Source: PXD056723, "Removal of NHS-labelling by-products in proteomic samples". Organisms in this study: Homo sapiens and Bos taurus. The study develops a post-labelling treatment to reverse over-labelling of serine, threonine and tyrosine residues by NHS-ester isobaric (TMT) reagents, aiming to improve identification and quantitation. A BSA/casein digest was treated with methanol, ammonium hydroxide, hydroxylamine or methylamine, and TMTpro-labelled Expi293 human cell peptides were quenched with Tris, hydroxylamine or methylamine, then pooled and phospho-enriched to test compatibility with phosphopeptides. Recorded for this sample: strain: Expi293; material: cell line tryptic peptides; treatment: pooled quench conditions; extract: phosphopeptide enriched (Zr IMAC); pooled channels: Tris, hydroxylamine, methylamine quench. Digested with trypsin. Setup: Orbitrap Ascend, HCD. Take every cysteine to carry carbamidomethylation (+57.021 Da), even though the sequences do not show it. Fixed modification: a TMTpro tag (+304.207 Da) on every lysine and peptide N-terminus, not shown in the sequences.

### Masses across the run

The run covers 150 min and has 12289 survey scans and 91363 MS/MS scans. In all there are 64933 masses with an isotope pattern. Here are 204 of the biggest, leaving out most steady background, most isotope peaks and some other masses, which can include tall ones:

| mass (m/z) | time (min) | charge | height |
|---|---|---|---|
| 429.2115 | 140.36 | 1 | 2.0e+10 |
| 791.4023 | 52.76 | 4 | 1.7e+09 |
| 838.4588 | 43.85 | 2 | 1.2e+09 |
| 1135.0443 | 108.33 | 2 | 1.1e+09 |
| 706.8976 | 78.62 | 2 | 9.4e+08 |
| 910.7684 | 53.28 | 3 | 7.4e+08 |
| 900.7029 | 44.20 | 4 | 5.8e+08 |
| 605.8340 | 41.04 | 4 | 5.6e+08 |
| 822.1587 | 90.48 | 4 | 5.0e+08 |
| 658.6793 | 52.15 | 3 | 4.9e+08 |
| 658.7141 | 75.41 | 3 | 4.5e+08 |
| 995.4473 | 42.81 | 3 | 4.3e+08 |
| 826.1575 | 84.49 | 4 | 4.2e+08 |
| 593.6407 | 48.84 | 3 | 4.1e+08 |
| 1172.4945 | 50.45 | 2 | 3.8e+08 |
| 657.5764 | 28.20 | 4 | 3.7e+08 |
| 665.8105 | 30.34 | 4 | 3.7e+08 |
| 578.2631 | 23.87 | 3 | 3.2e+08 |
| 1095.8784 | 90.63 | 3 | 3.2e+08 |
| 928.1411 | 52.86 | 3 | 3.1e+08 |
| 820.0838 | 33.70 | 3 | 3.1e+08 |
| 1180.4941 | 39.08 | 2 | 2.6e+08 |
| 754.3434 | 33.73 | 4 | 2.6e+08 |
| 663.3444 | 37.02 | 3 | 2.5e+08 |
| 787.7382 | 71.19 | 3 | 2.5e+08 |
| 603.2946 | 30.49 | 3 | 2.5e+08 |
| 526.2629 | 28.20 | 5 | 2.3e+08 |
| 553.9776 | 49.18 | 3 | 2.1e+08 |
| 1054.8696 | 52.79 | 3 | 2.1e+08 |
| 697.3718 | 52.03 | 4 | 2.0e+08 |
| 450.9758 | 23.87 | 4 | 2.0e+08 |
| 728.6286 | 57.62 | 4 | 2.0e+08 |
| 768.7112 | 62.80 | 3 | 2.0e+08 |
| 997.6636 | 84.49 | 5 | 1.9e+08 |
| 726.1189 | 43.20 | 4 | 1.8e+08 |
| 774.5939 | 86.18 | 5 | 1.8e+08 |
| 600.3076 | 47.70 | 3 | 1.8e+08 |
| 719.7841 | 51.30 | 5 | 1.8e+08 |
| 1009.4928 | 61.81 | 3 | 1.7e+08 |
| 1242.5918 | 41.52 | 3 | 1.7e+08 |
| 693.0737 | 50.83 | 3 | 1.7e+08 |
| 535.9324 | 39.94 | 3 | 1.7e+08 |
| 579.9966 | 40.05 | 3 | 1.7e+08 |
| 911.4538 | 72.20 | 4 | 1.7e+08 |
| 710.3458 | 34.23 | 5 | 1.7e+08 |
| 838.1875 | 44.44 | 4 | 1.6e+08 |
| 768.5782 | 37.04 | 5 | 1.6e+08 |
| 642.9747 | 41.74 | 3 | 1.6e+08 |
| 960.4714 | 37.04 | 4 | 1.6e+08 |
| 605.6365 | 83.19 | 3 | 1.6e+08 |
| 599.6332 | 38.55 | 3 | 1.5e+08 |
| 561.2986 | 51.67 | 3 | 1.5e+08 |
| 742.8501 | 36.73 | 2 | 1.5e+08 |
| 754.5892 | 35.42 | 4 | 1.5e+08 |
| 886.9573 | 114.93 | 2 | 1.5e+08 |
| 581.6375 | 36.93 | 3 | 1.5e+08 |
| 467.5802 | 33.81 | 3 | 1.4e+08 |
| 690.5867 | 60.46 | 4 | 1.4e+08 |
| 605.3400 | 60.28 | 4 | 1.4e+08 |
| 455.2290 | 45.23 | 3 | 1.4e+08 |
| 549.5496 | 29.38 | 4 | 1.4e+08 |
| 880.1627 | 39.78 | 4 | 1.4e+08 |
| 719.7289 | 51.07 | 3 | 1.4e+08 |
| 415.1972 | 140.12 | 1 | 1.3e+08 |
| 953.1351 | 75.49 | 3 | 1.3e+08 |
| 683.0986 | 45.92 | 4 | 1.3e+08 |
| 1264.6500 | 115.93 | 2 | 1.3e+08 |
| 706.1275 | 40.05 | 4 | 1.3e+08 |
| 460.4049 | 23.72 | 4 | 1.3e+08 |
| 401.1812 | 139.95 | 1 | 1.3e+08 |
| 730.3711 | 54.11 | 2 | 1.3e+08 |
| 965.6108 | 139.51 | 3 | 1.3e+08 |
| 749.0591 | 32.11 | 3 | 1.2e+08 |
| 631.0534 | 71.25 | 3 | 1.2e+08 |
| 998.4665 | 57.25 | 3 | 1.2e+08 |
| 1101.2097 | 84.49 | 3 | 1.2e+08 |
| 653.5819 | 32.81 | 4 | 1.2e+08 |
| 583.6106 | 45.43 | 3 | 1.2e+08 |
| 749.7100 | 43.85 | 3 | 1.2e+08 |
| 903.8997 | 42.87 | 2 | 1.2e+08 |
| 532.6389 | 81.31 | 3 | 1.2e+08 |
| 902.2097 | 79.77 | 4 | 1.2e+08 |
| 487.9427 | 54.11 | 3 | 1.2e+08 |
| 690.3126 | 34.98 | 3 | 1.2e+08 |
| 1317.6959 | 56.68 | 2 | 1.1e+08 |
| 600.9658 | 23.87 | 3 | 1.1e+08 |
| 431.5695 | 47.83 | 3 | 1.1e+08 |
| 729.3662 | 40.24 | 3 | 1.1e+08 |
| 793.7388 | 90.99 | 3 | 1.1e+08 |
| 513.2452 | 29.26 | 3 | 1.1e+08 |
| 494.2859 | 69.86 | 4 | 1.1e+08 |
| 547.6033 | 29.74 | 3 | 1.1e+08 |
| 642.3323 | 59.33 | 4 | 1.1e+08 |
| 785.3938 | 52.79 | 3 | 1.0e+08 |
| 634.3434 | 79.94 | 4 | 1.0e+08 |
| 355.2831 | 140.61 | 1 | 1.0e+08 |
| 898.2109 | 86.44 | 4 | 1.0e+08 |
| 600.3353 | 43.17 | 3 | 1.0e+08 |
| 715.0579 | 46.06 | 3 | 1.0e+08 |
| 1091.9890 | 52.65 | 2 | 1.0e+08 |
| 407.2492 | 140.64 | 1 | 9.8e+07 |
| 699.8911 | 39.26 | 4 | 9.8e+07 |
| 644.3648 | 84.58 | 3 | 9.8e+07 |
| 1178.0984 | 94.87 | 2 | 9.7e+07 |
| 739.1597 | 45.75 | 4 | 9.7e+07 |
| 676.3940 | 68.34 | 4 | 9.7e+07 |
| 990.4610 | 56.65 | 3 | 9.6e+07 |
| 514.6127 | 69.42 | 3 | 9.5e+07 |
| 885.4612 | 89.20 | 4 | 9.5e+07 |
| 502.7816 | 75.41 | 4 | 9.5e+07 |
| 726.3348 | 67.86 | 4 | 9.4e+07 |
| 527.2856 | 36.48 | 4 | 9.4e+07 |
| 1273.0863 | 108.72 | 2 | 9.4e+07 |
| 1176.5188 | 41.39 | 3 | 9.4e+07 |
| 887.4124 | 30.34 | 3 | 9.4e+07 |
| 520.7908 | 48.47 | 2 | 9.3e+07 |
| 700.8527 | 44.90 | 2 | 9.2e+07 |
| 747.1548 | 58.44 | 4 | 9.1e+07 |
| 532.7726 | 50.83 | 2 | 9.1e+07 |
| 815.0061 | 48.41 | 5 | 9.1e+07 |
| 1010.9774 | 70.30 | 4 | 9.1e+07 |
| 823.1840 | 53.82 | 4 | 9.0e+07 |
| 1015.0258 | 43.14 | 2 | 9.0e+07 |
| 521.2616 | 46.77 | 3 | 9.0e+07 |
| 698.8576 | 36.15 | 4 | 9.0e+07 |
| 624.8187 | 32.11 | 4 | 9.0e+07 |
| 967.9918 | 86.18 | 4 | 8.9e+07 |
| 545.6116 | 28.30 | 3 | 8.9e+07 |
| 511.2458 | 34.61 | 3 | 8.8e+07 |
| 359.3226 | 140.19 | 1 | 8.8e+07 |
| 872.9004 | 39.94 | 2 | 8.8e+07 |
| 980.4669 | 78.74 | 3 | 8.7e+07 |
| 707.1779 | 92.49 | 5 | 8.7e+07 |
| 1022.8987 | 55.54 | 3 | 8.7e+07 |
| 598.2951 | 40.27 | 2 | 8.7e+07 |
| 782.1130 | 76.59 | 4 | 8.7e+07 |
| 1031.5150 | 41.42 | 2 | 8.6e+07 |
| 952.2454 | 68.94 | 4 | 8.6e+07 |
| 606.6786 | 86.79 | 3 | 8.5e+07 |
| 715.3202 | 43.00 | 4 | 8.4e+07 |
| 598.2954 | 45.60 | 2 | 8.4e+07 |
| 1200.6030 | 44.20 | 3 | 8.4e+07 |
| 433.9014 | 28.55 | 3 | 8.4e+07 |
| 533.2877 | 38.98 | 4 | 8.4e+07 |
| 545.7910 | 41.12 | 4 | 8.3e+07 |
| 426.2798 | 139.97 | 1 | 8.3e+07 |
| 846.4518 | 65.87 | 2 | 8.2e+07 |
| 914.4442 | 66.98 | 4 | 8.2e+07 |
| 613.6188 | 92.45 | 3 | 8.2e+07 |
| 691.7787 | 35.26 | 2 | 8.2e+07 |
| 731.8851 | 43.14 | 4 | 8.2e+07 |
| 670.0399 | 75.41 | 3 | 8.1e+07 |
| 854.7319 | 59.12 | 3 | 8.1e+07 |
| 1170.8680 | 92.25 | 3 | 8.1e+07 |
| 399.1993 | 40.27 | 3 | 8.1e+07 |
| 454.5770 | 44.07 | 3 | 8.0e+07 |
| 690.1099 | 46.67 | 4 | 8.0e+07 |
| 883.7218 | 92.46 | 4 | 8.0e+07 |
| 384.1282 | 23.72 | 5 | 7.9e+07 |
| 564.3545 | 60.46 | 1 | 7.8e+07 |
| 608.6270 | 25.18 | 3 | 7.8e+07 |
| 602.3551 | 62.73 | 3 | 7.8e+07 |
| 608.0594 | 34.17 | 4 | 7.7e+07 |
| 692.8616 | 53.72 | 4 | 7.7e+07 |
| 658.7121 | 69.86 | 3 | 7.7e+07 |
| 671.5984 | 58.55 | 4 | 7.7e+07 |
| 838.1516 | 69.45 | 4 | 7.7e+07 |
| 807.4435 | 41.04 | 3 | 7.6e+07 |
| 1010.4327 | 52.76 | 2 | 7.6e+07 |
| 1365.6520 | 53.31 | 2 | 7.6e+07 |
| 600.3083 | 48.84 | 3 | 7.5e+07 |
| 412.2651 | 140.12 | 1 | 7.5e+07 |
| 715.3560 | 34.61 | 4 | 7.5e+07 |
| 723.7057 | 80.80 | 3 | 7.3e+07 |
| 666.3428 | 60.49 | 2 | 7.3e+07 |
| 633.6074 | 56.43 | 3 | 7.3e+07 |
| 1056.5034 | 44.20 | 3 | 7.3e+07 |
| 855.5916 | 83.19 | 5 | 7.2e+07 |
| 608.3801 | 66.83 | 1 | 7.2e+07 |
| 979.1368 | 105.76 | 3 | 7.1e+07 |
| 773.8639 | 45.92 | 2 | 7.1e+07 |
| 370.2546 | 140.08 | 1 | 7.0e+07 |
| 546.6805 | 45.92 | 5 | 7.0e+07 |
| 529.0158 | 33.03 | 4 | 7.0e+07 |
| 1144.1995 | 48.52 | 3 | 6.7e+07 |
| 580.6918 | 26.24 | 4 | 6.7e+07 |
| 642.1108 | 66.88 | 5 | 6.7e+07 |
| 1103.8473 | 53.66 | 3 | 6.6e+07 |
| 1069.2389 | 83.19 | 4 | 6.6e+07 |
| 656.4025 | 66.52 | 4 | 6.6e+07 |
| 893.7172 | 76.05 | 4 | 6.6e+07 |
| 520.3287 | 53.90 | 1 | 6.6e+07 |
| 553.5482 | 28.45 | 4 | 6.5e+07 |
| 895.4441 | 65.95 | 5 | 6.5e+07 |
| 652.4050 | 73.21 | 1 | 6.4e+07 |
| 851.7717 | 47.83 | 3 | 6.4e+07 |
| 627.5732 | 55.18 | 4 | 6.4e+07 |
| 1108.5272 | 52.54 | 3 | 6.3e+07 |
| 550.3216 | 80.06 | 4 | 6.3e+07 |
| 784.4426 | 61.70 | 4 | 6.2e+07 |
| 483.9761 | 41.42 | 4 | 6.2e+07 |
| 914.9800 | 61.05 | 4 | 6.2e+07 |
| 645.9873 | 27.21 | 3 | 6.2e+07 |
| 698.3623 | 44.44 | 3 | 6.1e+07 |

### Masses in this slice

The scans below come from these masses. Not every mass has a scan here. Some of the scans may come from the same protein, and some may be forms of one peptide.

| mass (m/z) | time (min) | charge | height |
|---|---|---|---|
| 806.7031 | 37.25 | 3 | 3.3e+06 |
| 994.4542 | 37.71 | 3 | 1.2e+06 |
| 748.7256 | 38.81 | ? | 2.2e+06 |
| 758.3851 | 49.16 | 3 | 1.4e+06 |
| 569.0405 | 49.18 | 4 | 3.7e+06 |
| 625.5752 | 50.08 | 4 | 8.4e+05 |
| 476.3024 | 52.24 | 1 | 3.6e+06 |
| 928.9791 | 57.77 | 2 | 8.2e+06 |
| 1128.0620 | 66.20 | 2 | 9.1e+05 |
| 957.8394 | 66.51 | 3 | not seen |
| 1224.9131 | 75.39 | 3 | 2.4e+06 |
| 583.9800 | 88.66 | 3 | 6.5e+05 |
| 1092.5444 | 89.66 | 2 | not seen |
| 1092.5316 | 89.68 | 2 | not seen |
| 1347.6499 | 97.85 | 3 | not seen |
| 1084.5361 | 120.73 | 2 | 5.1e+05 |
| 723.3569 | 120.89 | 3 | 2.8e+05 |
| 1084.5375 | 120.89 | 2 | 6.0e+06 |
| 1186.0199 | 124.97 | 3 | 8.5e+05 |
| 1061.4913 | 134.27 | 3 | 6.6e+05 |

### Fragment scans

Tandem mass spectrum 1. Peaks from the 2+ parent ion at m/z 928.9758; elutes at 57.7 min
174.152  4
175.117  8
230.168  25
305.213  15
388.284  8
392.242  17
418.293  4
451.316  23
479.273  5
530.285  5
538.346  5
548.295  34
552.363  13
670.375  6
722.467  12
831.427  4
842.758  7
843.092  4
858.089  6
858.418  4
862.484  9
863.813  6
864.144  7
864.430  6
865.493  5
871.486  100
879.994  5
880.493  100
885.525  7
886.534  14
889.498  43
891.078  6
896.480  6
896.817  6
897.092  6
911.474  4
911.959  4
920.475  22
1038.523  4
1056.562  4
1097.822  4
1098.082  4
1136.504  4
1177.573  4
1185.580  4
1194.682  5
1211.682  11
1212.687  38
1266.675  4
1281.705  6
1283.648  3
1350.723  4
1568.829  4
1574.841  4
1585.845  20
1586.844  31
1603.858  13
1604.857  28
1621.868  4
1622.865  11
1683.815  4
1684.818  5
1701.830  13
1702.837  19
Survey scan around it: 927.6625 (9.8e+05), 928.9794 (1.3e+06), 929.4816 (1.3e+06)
Match: SSS(ph)PTQYGLTK (confidence 0.99)
Ion assignments:
y1	451.316
y2	552.363
y4	722.467
y5	885.525
y8	1211.682
b1	392.242
b2	479.273
b3-H3PO4	548.295
p-H3PO4++	879.994
whole tag	305.213

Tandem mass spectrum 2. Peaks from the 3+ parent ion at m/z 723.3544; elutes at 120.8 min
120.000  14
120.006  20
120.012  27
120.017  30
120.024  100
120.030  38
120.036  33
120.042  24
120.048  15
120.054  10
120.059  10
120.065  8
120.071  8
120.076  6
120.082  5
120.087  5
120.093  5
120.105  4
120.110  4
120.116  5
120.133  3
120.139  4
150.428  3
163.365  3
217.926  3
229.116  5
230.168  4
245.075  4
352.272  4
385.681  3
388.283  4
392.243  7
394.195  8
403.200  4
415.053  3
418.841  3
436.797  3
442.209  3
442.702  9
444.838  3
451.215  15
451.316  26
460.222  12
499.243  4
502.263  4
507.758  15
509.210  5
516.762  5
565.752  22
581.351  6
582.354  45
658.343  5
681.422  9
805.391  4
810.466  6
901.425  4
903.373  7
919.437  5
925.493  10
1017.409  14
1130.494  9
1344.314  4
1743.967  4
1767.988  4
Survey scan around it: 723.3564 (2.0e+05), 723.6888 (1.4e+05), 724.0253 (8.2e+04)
Match: SSS(ph)QENLLDEVMK (confidence 0.60); else SS(ph)SQENLLDEVMK (confidence 0.40)
These differ only in where the modification sits.
Ion assignments under the best match:
y1	451.316
y2	582.354
y3	681.422
y4	810.466
y5	925.493
b1	392.243
b5	903.373
b6	1017.409
b7	1130.494
b5-H3PO4	805.391
b6-H3PO4	919.437

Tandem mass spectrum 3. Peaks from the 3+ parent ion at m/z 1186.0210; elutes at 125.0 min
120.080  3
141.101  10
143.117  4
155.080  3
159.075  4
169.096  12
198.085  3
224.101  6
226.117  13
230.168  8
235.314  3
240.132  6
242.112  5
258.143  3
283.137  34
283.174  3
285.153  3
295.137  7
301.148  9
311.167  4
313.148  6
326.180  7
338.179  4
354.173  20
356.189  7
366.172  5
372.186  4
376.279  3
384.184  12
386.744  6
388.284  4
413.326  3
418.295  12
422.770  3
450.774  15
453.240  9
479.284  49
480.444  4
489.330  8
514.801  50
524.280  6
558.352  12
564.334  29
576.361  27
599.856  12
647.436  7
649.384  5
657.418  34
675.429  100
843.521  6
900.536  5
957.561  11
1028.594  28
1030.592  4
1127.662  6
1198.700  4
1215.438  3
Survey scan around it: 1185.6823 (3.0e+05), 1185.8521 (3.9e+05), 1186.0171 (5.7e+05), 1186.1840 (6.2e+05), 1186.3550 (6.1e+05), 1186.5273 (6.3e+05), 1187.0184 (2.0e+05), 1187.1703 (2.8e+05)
Match: no peptide assigned

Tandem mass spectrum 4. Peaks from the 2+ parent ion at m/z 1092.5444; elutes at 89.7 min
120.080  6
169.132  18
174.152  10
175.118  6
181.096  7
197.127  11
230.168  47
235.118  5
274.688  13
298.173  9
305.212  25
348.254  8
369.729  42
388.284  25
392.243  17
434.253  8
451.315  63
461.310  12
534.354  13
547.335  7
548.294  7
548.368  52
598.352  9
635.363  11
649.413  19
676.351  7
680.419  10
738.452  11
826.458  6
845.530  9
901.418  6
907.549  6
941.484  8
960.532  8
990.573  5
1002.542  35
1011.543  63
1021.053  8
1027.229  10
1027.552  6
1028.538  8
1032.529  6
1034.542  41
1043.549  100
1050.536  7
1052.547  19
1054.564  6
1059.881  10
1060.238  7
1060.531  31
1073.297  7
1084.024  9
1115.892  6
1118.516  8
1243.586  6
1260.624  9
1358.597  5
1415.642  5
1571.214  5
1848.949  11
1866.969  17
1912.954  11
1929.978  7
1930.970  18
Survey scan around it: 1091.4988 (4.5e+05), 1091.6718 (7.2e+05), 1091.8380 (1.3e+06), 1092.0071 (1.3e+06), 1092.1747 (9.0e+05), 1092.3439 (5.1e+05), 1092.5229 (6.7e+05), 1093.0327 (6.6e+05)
Match: SSS(ph)QENLLDEVM(ox)K (confidence 0.55); else SS(ph)SQENLLDEVM(ox)K (confidence 0.30)
These differ only in where the modification sits.
Ion assignments under the best match:
y1	451.315
y2	598.352
y4	826.458
y5	941.484
y6	1054.564
b1	392.243
b8	1243.586
b9	1358.597
y2-CH4SO	534.354
y6-CH4SO	990.573
b3-H3PO4	548.294
b4-H3PO4	676.351
b7-H3PO4	1032.529
b9-H3PO4	1260.624
p-H3PO4++	1043.549
p-CH4SO++	1060.531
p-NH3++	1084.024
whole tag	305.212

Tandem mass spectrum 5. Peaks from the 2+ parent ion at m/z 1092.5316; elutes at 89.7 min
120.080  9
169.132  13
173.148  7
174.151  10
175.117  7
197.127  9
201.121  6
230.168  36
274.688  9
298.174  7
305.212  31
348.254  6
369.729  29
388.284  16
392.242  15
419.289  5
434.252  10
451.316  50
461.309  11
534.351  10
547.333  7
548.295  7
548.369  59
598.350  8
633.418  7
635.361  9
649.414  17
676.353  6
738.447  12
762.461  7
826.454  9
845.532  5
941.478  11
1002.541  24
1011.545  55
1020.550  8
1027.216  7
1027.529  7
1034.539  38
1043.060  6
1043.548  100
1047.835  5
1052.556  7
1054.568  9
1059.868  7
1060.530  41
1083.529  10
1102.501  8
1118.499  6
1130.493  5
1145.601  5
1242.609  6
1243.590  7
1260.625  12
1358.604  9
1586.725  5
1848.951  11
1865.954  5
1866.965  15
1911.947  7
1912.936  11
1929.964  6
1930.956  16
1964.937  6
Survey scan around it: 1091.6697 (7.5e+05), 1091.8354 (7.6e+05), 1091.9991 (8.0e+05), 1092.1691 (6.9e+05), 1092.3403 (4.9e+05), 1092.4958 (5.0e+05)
Match: SSS(ph)QENLLDEVM(ox)K (confidence 0.60); else SS(ph)SQENLLDEVM(ox)K (confidence 0.35)
These differ only in where the modification sits.
Ion assignments under the best match:
y1	451.316
y2	598.350
y4	826.454
y5	941.478
y6	1054.568
b1	392.242
b7	1130.493
b8	1243.590
b9	1358.604
b11	1586.725
y2-CH4SO	534.351
y3-CH4SO	633.418
y4-CH4SO	762.461
b3-H3PO4	548.295
b4-H3PO4	676.353
b8-H3PO4	1145.601
b9-H3PO4	1260.625
a7	1102.501
p-H3PO4++	1043.548
p-CH4SO++	1060.530
p-H2O++	1083.529
whole tag	305.212

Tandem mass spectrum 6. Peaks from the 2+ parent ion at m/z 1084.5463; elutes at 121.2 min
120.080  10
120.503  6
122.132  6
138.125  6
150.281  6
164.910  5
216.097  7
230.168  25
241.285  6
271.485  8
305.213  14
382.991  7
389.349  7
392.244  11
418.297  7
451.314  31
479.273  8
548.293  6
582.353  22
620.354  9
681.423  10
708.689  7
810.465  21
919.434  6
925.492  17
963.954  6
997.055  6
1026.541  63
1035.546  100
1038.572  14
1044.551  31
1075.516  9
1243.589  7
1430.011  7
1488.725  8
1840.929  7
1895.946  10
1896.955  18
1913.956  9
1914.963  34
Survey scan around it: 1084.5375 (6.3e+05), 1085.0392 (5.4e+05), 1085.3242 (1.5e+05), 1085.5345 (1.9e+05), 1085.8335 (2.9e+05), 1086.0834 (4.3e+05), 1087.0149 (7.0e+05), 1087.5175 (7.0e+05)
Match: SSS(ph)QENLLDEVMK (confidence 0.90)
Ion assignments:
y1	451.314
y2	582.353
y3	681.423
y4	810.465
y5	925.492
y6	1038.572
b1	392.244
b2	479.273
b8	1243.589
b3-H3PO4	548.293
b6-H3PO4	919.434
b11-H3PO4	1488.725
p-H3PO4++	1035.546
p-H2O++	1075.516
whole tag	305.213

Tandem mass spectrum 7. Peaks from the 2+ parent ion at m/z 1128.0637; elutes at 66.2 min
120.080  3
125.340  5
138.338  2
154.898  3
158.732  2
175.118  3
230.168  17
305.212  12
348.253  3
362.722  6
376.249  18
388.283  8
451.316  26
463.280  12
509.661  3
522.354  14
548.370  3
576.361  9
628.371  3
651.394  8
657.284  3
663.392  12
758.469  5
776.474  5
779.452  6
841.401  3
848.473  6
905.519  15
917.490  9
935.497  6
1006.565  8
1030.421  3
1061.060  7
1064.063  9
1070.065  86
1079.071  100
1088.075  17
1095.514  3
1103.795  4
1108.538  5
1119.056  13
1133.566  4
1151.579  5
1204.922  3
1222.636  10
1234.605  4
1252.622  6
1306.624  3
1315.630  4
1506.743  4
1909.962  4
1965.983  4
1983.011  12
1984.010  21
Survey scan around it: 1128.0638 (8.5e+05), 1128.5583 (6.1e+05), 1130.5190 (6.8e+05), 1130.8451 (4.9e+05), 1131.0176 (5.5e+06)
Match: ASLSLETSESS(ph)QEAK (confidence 0.90); else ASLSLETSES(ph)SQEAK (confidence 0.05)
These differ only in where the modification sits.
Ion assignments under the best match:
y1	451.316
y2	522.354
y3	651.394
y4	779.452
b1	376.249
b2	463.280
b3	576.361
b4	663.392
b5	776.474
b6	905.519
b7	1006.565
b9	1222.636
y5-H3PO4	848.473
y6-H3PO4	935.497
y8-H3PO4	1151.579
y9-H3PO4	1252.622
b5-H2O	758.469
b12-H3PO4	1506.743
a1	348.253
a3	548.370
p-H3PO4++	1079.071
p-H2O++	1119.056
whole tag	305.212

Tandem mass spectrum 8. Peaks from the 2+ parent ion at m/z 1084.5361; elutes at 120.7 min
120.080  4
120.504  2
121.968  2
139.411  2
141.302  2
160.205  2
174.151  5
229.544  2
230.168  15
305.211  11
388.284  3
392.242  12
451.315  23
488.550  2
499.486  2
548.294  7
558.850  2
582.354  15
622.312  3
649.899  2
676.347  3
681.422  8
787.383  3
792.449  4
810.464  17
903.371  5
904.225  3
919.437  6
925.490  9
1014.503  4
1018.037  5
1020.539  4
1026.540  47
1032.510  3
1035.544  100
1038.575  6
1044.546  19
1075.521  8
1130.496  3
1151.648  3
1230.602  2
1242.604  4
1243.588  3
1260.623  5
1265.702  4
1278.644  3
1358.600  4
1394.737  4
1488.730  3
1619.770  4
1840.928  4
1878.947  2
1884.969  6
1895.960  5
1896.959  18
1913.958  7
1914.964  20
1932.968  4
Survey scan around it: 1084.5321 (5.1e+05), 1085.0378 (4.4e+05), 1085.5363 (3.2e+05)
Same precursor as scan 6 and at about the same time. Shared peaks include scan 6's b1, b8, y1, y2, y3, y4, y5 and y6.
Match: SSS(ph)QENLLDEVMK (confidence 0.70); else SS(ph)SQENLLDEVMK (confidence 0.30)
These differ only in where the modification sits.
Ion assignments under the best match:
y1	451.315
y2	582.354
y3	681.422
y4	810.464
y5	925.490
y6	1038.575
y7	1151.648
y8	1265.702
y9	1394.737
b1	392.242
b5	903.371
b7	1130.496
b8	1243.588
b9	1358.600
y4-H2O	792.449
b3-H3PO4	548.294
b4-H3PO4	676.347
b6-H3PO4	919.437
b7-H3PO4	1032.510
b9-H3PO4	1260.623
b11-H3PO4	1488.730
b12-H3PO4	1619.770
p-H3PO4++	1035.544
p-H2O++	1075.521
whole tag	305.211

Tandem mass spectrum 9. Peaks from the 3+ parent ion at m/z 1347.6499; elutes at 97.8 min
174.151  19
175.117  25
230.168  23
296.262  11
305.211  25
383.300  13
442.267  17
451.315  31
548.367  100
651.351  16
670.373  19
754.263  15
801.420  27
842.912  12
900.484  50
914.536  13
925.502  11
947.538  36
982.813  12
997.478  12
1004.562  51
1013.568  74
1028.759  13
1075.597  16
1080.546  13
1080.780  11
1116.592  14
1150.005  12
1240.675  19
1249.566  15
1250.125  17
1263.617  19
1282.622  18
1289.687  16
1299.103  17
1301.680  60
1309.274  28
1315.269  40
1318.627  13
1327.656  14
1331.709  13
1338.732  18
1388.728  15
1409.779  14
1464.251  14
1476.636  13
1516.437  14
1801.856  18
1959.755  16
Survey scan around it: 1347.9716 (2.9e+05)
Match: HLDMVLPEVASSCGPSTS(ph)PSNTSPEAGPSSQPK picked at isotope +1 (confidence 0.30); else HLDMVLPEVASS(ph)CGPSTSPSNTSPEAGPSSQPK picked at isotope +1 (confidence 0.10); else HLDMVLPEVASSCGPSTSPS(ph)NTSPEAGPSSQPK picked at isotope +1 (confidence 0.10); else HLDMVLPEVAS(ph)SCGPSTSPSNTSPEAGPSSQPK picked at isotope +1 (confidence 0.10); else anything else (confidence 0.40)
These differ only in where the modification sits.
Ion assignments under the best match:
y1	451.315
y2	548.367
y6	947.538
y7	1004.562
y8	1075.597
y10	1301.680
y10++	651.351
y11	1388.728
b1	442.267
b3	670.373
b4	801.420
b5	900.484
b6	1013.568
b9	1338.732
b10	1409.779
whole tag	305.211

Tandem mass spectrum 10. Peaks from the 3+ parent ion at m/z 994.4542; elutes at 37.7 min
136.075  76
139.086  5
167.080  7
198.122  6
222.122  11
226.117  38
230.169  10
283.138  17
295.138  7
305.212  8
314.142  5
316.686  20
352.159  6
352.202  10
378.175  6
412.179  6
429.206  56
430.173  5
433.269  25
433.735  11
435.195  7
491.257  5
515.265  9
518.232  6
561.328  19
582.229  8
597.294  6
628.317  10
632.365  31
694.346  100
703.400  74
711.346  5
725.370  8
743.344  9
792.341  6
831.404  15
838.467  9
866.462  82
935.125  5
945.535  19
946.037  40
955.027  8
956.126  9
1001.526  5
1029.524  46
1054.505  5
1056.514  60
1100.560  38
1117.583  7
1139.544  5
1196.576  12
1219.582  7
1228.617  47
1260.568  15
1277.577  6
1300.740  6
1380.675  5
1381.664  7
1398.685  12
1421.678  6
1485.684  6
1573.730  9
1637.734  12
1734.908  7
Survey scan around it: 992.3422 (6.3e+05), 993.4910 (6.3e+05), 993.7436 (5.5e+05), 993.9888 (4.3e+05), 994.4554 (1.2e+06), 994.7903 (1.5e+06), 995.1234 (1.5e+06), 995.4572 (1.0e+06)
Match: QQAAYYAQTS(ph)PQGM(ox)PQHPPAPQGQ (confidence 0.90); else QQAAYYAQT(ph)SPQGM(ox)PQHPPAPQGQ (confidence 0.05)
These differ only in where the modification sits.
Ion assignments under the best match:
y4	429.206
y6	597.294
y7	694.346
y8	831.404
y10	1056.514
y12	1260.568
y14	1485.684
y14++	743.344
b1	433.269
b2	561.328
b3	632.365
b4	703.400
b5	866.462
b6	1029.524
b7	1100.560
b8	1228.617
y3-H2O	314.142
y4-NH3	412.179
y11-CH4SO	1139.544
y12-CH4SO	1196.576
y14-CH4SO	1421.678
y14-CH4SO++	711.346
b10-H3PO4	1398.685
a5	838.467
a6	1001.526
internal-PQ-CO	198.122
internal-PQ	226.117
internal-PQG	283.138
internal-PQGM(ox)	430.173
internal-PPAPQ	491.257
internal-PQHPPA	628.317
imm. Y	136.075
whole tag	305.212

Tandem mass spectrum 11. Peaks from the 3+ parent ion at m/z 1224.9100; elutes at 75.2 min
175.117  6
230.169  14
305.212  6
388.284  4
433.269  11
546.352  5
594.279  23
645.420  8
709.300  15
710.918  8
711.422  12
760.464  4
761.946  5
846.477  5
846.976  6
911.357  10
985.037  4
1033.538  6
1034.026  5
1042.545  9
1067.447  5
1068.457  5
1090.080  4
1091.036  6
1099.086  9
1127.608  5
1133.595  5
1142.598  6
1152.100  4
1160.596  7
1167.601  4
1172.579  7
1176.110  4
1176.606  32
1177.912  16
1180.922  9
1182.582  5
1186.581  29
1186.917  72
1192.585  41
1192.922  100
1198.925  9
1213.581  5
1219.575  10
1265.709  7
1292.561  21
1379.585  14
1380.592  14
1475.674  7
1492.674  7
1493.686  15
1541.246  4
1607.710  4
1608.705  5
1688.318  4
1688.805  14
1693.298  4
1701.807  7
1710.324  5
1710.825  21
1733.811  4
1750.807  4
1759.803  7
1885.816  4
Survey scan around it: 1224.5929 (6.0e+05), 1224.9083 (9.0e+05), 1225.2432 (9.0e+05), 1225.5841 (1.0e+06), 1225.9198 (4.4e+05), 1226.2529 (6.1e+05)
Match: QLVNNKDTTS(ph)FEDISPQGVSDDSSTGSR (confidence 0.55); else QLVNNKDT(ph)TSFEDISPQGVSDDSSTGSR (confidence 0.20); else QLVNNKDTT(ph)SFEDISPQGVSDDSSTGSR (confidence 0.20)
These differ only in where the modification sits.
Ion assignments under the best match:
y1	175.117
y6	594.279
y7	709.300
y9	911.357
y11	1067.447
y13	1292.561
y14	1379.585
y15	1492.674
y16	1607.710
b1	433.269
b2	546.352
b3	645.420
b7++	710.918
b13++	1091.036
b10-H3PO4++	846.477
b15-NH3++	1182.582
whole tag	305.212
b7++ iso1	711.422
b10-H3PO4++ iso1	846.976
y11 iso1	1068.457
y14 iso1	1380.592
y16 iso1	1608.705

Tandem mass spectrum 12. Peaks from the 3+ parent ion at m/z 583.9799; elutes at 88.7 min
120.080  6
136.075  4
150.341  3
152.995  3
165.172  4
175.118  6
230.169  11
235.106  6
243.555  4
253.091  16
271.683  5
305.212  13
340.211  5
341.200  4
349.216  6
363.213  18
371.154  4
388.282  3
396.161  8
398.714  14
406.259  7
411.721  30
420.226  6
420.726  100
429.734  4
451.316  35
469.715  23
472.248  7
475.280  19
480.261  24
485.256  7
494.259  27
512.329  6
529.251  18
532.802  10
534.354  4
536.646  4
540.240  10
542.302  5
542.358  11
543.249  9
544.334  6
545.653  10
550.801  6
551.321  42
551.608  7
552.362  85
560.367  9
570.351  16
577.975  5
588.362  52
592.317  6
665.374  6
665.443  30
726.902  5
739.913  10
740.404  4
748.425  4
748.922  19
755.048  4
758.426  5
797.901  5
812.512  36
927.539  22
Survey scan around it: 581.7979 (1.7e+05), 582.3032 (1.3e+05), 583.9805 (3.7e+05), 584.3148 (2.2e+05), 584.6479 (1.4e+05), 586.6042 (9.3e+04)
Match: TS(ph)IHDFLTK (confidence 0.98)
Ion assignments:
y1	451.316
y2	552.362
y3	665.443
y4	812.512
y5	927.539
y6++	532.802
b1	406.259
b5++	469.715
b6++	543.249
y2-H2O	534.354
b2-H3PO4	475.280
b3-H3PO4	588.362
b4-H3PO4++	363.213
b5-H3PO4++	420.726
b6-H3PO4++	494.259
b7-H3PO4++	550.801
p-H3PO4+++	551.321
p-H2O+++	577.975
internal-HD	253.091
imm. F	120.080
whole tag	305.212

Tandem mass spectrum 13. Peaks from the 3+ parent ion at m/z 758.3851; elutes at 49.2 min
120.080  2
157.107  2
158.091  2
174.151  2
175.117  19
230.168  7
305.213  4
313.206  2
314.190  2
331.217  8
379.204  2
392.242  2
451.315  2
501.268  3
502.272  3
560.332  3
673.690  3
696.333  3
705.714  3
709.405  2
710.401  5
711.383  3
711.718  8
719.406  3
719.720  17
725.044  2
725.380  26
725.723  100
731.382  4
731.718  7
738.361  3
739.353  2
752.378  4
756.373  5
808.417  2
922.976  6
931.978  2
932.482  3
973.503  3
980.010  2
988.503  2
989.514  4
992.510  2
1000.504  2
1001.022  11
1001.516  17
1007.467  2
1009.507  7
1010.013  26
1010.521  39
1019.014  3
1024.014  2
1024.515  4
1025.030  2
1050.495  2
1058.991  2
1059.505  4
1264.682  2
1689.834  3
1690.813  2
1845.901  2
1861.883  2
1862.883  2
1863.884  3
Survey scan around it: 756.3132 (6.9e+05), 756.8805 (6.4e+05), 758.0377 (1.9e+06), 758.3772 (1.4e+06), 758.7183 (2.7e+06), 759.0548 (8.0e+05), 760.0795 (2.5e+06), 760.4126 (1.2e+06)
Match: SVS(ph)GKTPGDFYDRR (confidence 0.75); else SVSGKT(ph)PGDFYDRR (confidence 0.10); else anything else (confidence 0.15)
These differ only in where the modification sits.
Ion assignments under the best match:
y1	175.117
y2	331.217
y5	756.373
y11++	808.417
b1	392.242
y1-H2O	157.107
y1-NH3	158.091
y2-H2O	313.206
y2-NH3	314.190
y5-H2O	738.361
y8-H2O	1007.467
y13-H2O	1863.884
b3-H3PO4	560.332
b9-H3PO4++	710.401
b12-H3PO4++	922.976
b13-H3PO4++	1001.022
p-H3PO4+++	725.723
p-H2O+++	752.378
imm. F	120.080
whole tag	305.213
b13-H3PO4++ iso1	1001.516

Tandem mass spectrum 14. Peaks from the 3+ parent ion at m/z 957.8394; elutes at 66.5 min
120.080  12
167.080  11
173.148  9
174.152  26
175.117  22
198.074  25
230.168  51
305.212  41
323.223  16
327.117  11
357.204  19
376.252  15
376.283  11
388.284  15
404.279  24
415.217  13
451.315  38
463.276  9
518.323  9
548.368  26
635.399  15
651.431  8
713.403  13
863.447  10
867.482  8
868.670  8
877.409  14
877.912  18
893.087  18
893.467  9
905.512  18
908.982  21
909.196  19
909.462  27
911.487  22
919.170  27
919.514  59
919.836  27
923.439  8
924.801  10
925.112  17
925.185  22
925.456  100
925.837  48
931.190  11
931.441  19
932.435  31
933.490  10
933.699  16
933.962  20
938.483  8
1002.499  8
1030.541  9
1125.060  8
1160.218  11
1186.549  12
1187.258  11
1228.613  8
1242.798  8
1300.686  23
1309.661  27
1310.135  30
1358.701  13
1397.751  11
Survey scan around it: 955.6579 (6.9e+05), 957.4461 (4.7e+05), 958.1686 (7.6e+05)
Match: ASLSLETSESS(ph)QEAKSPK (confidence 0.20); else ASLSLETS(ph)ESSQEAKSPK (confidence 0.20); else ASLSLETSES(ph)SQEAKSPK (confidence 0.15); else ASLSLET(ph)SESSQEAKSPK (confidence 0.10); else anything else (confidence 0.35)
These differ only in where the modification sits.
Ion assignments under the best match:
y1	451.315
y2	548.368
y3	635.399
y11++	933.490
b1	376.252
b2	463.276
b6	905.512
b10	1309.661
p-H3PO4+++	925.185
whole tag	305.212

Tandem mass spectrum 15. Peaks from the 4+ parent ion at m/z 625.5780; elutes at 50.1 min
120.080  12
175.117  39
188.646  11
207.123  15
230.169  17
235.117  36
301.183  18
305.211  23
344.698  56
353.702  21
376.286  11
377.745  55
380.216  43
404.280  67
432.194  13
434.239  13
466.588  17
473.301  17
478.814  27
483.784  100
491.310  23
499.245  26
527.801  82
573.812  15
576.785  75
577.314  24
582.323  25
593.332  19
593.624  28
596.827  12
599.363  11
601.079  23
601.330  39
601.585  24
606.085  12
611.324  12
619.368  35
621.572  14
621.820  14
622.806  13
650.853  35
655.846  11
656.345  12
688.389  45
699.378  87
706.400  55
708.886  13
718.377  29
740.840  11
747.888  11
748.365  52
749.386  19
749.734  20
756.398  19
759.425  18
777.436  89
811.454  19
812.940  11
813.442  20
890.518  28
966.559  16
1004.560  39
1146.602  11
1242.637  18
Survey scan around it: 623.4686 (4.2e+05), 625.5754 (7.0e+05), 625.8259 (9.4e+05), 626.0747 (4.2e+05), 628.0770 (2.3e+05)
Match: VSQSALNPHQS(ph)PDFKR (confidence 0.99)
Ion assignments:
y1	175.117
y3++	377.745
y5	966.559
y5++	483.784
y9++	748.365
y9+++	499.245
b1	404.280
b2	491.310
b3	619.368
b4	706.400
b5	777.436
b6	890.518
b7	1004.560
y7-H3PO4++	582.323
y8-H3PO4++	650.853
y9-H3PO4++	699.378
y10-H3PO4++	756.398
y11-H3PO4++	812.940
b2-H2O	473.301
b4-H2O	688.389
b5-H2O	759.425
b9-NH3++	611.324
b11-H3PO4++	718.377
a1	376.286
p-H3PO4++++	601.079
internal-PH-CO	207.123
internal-PH	235.117
imm. F	120.080
whole tag	305.211
p-H3PO4++++ iso1	601.330
p-H3PO4++++ iso2	601.585
y11-H3PO4++ iso1	813.442

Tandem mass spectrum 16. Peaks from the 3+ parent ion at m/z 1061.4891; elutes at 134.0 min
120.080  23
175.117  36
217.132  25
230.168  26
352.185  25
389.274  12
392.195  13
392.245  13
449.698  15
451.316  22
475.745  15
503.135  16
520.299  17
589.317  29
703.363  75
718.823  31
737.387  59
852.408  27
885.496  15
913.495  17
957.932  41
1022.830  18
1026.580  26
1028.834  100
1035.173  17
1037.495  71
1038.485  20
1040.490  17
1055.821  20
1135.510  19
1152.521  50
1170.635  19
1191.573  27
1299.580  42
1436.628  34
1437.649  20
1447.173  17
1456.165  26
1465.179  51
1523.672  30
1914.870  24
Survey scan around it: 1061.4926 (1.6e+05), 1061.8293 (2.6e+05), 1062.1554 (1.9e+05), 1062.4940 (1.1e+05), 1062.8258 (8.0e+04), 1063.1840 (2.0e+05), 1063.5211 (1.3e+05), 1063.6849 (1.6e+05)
Match: SQS(ph)NPILGSPFFSHFDGQDSYAAAVR (confidence 0.99)
Ion assignments:
y1	175.117
y7	737.387
y8	852.408
y10	1037.495
y11	1152.521
y12	1299.580
y13	1436.628
y13++	718.823
y14	1523.672
y17	1914.870
y17++	957.932
y22++	1191.573
b1	392.245
b2	520.299
y11-NH3	1135.510
b3-H3PO4	589.317
b4-H3PO4	703.363
b6-H3PO4	913.495
b7-H3PO4	1026.580
b9-H3PO4	1170.635
p-H3PO4+++	1028.834
p-NH3+++	1055.821
internal-PFF	392.195
imm. F	120.080

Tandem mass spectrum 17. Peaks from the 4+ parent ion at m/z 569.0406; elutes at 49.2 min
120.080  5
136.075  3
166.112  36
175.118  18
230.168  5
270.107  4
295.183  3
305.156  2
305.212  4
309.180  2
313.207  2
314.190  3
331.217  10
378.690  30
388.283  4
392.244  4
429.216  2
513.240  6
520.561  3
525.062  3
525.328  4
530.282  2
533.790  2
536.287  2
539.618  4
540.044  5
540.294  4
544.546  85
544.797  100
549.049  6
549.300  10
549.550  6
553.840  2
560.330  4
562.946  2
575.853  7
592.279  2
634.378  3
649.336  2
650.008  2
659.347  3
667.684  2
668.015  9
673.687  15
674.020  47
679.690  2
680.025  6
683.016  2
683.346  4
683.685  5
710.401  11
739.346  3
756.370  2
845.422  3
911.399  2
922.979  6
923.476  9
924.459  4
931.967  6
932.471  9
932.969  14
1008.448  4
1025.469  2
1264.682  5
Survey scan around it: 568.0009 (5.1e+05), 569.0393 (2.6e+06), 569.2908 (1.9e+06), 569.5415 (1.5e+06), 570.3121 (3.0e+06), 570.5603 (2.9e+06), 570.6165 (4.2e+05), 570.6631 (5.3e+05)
Match: SVS(ph)GKTPGDFYDRR (confidence 0.90); else S(ph)VSGKTPGDFYDRR (confidence 0.05)
These differ only in where the modification sits.
Ion assignments under the best match:
y1	175.118
y2	331.217
y2++	166.112
y4++	305.156
y5	756.370
y5++	378.690
y8	1025.469
y8++	513.240
b1	392.244
y2-H2O	313.207
y2-NH3	314.190
y3-NH3	429.216
y4-NH3	592.279
y5-NH3	739.346
y7-NH3	911.399
y8-NH3	1008.448
b3-H3PO4	560.330
b5-H3PO4++	525.328
b6-H3PO4++	575.853
b9-H3PO4++	710.401
b12-H3PO4++	922.979
p-H3PO4++++	544.546
internal-PGD	270.107
imm. F	120.080
imm. Y	136.075
whole tag	305.212
p-H3PO4++++ iso1	544.797
b12-H3PO4++ iso1	923.476

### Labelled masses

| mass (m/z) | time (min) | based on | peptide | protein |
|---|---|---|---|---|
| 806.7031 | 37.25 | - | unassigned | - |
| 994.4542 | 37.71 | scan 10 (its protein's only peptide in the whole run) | QQAAYYAQTS(ph)PQGM(ox)PQHPPAPQGQ (site uncertain) | FUBP1 (rests on one peptide) |
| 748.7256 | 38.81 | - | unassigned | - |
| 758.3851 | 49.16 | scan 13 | SVS(ph)GKTPGDFYDRR (site uncertain) | CCDC88A |
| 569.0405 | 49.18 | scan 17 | SVS(ph)GKTPGDFYDRR (site uncertain) | CCDC88A |
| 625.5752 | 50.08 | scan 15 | VSQSALNPHQS(ph)PDFKR | MAP3K20 |
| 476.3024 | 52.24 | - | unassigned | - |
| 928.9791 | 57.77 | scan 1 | SSS(ph)PTQYGLTK | MAP3K20 |
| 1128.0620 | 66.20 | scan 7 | ASLSLETSESS(ph)QEAK (site uncertain) | IP6K1 |
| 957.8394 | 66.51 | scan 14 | ASLSLETSESS(ph)QEAKSPK (only a guess) | IP6K1, if the peptide is right |
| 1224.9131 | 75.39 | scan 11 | QLVNNKDTTS(ph)FEDISPQGVSDDSSTGSR (site uncertain) | CCDC88A |
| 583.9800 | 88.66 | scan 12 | TS(ph)IHDFLTK | CCDC88A |
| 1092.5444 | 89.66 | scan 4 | SSS(ph)QENLLDEVM(ox)K (site uncertain) | CCDC88A |
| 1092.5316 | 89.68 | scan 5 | SSS(ph)QENLLDEVM(ox)K (site uncertain) | CCDC88A |
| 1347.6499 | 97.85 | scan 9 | HLDMVLPEVASSCGPSTS(ph)PSNTSPEAGPSSQPK picked at isotope +1 (only a guess) | IP6K1, if the peptide is right |
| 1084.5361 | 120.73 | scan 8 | SSS(ph)QENLLDEVMK (site uncertain) | CCDC88A |
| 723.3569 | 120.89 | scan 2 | SSS(ph)QENLLDEVMK (site uncertain) | CCDC88A |
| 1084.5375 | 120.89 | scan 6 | SSS(ph)QENLLDEVMK | CCDC88A |
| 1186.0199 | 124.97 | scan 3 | unassigned | - |
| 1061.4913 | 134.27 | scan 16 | SQS(ph)NPILGSPFFSHFDGQDSYAAAVR | MAP3K20 |

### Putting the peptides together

- Scans 1, 15 and 16: 3 peptides of Mitogen-activated protein kinase kinase kinase 20 (MAP3K20, Q9NYL2). These scans cover residues 591-616, 635-645 and 717-732 of its 800 residues.
- Scans 2, 4, 5, 6, 8, 11, 12, 13 and 17: 4 peptides of Girdin (CCDC88A, Q3V6T2). These scans cover residues 1552-1579, 1700-1712, 1734-1747 and 1819-1827 of its 1871 residues.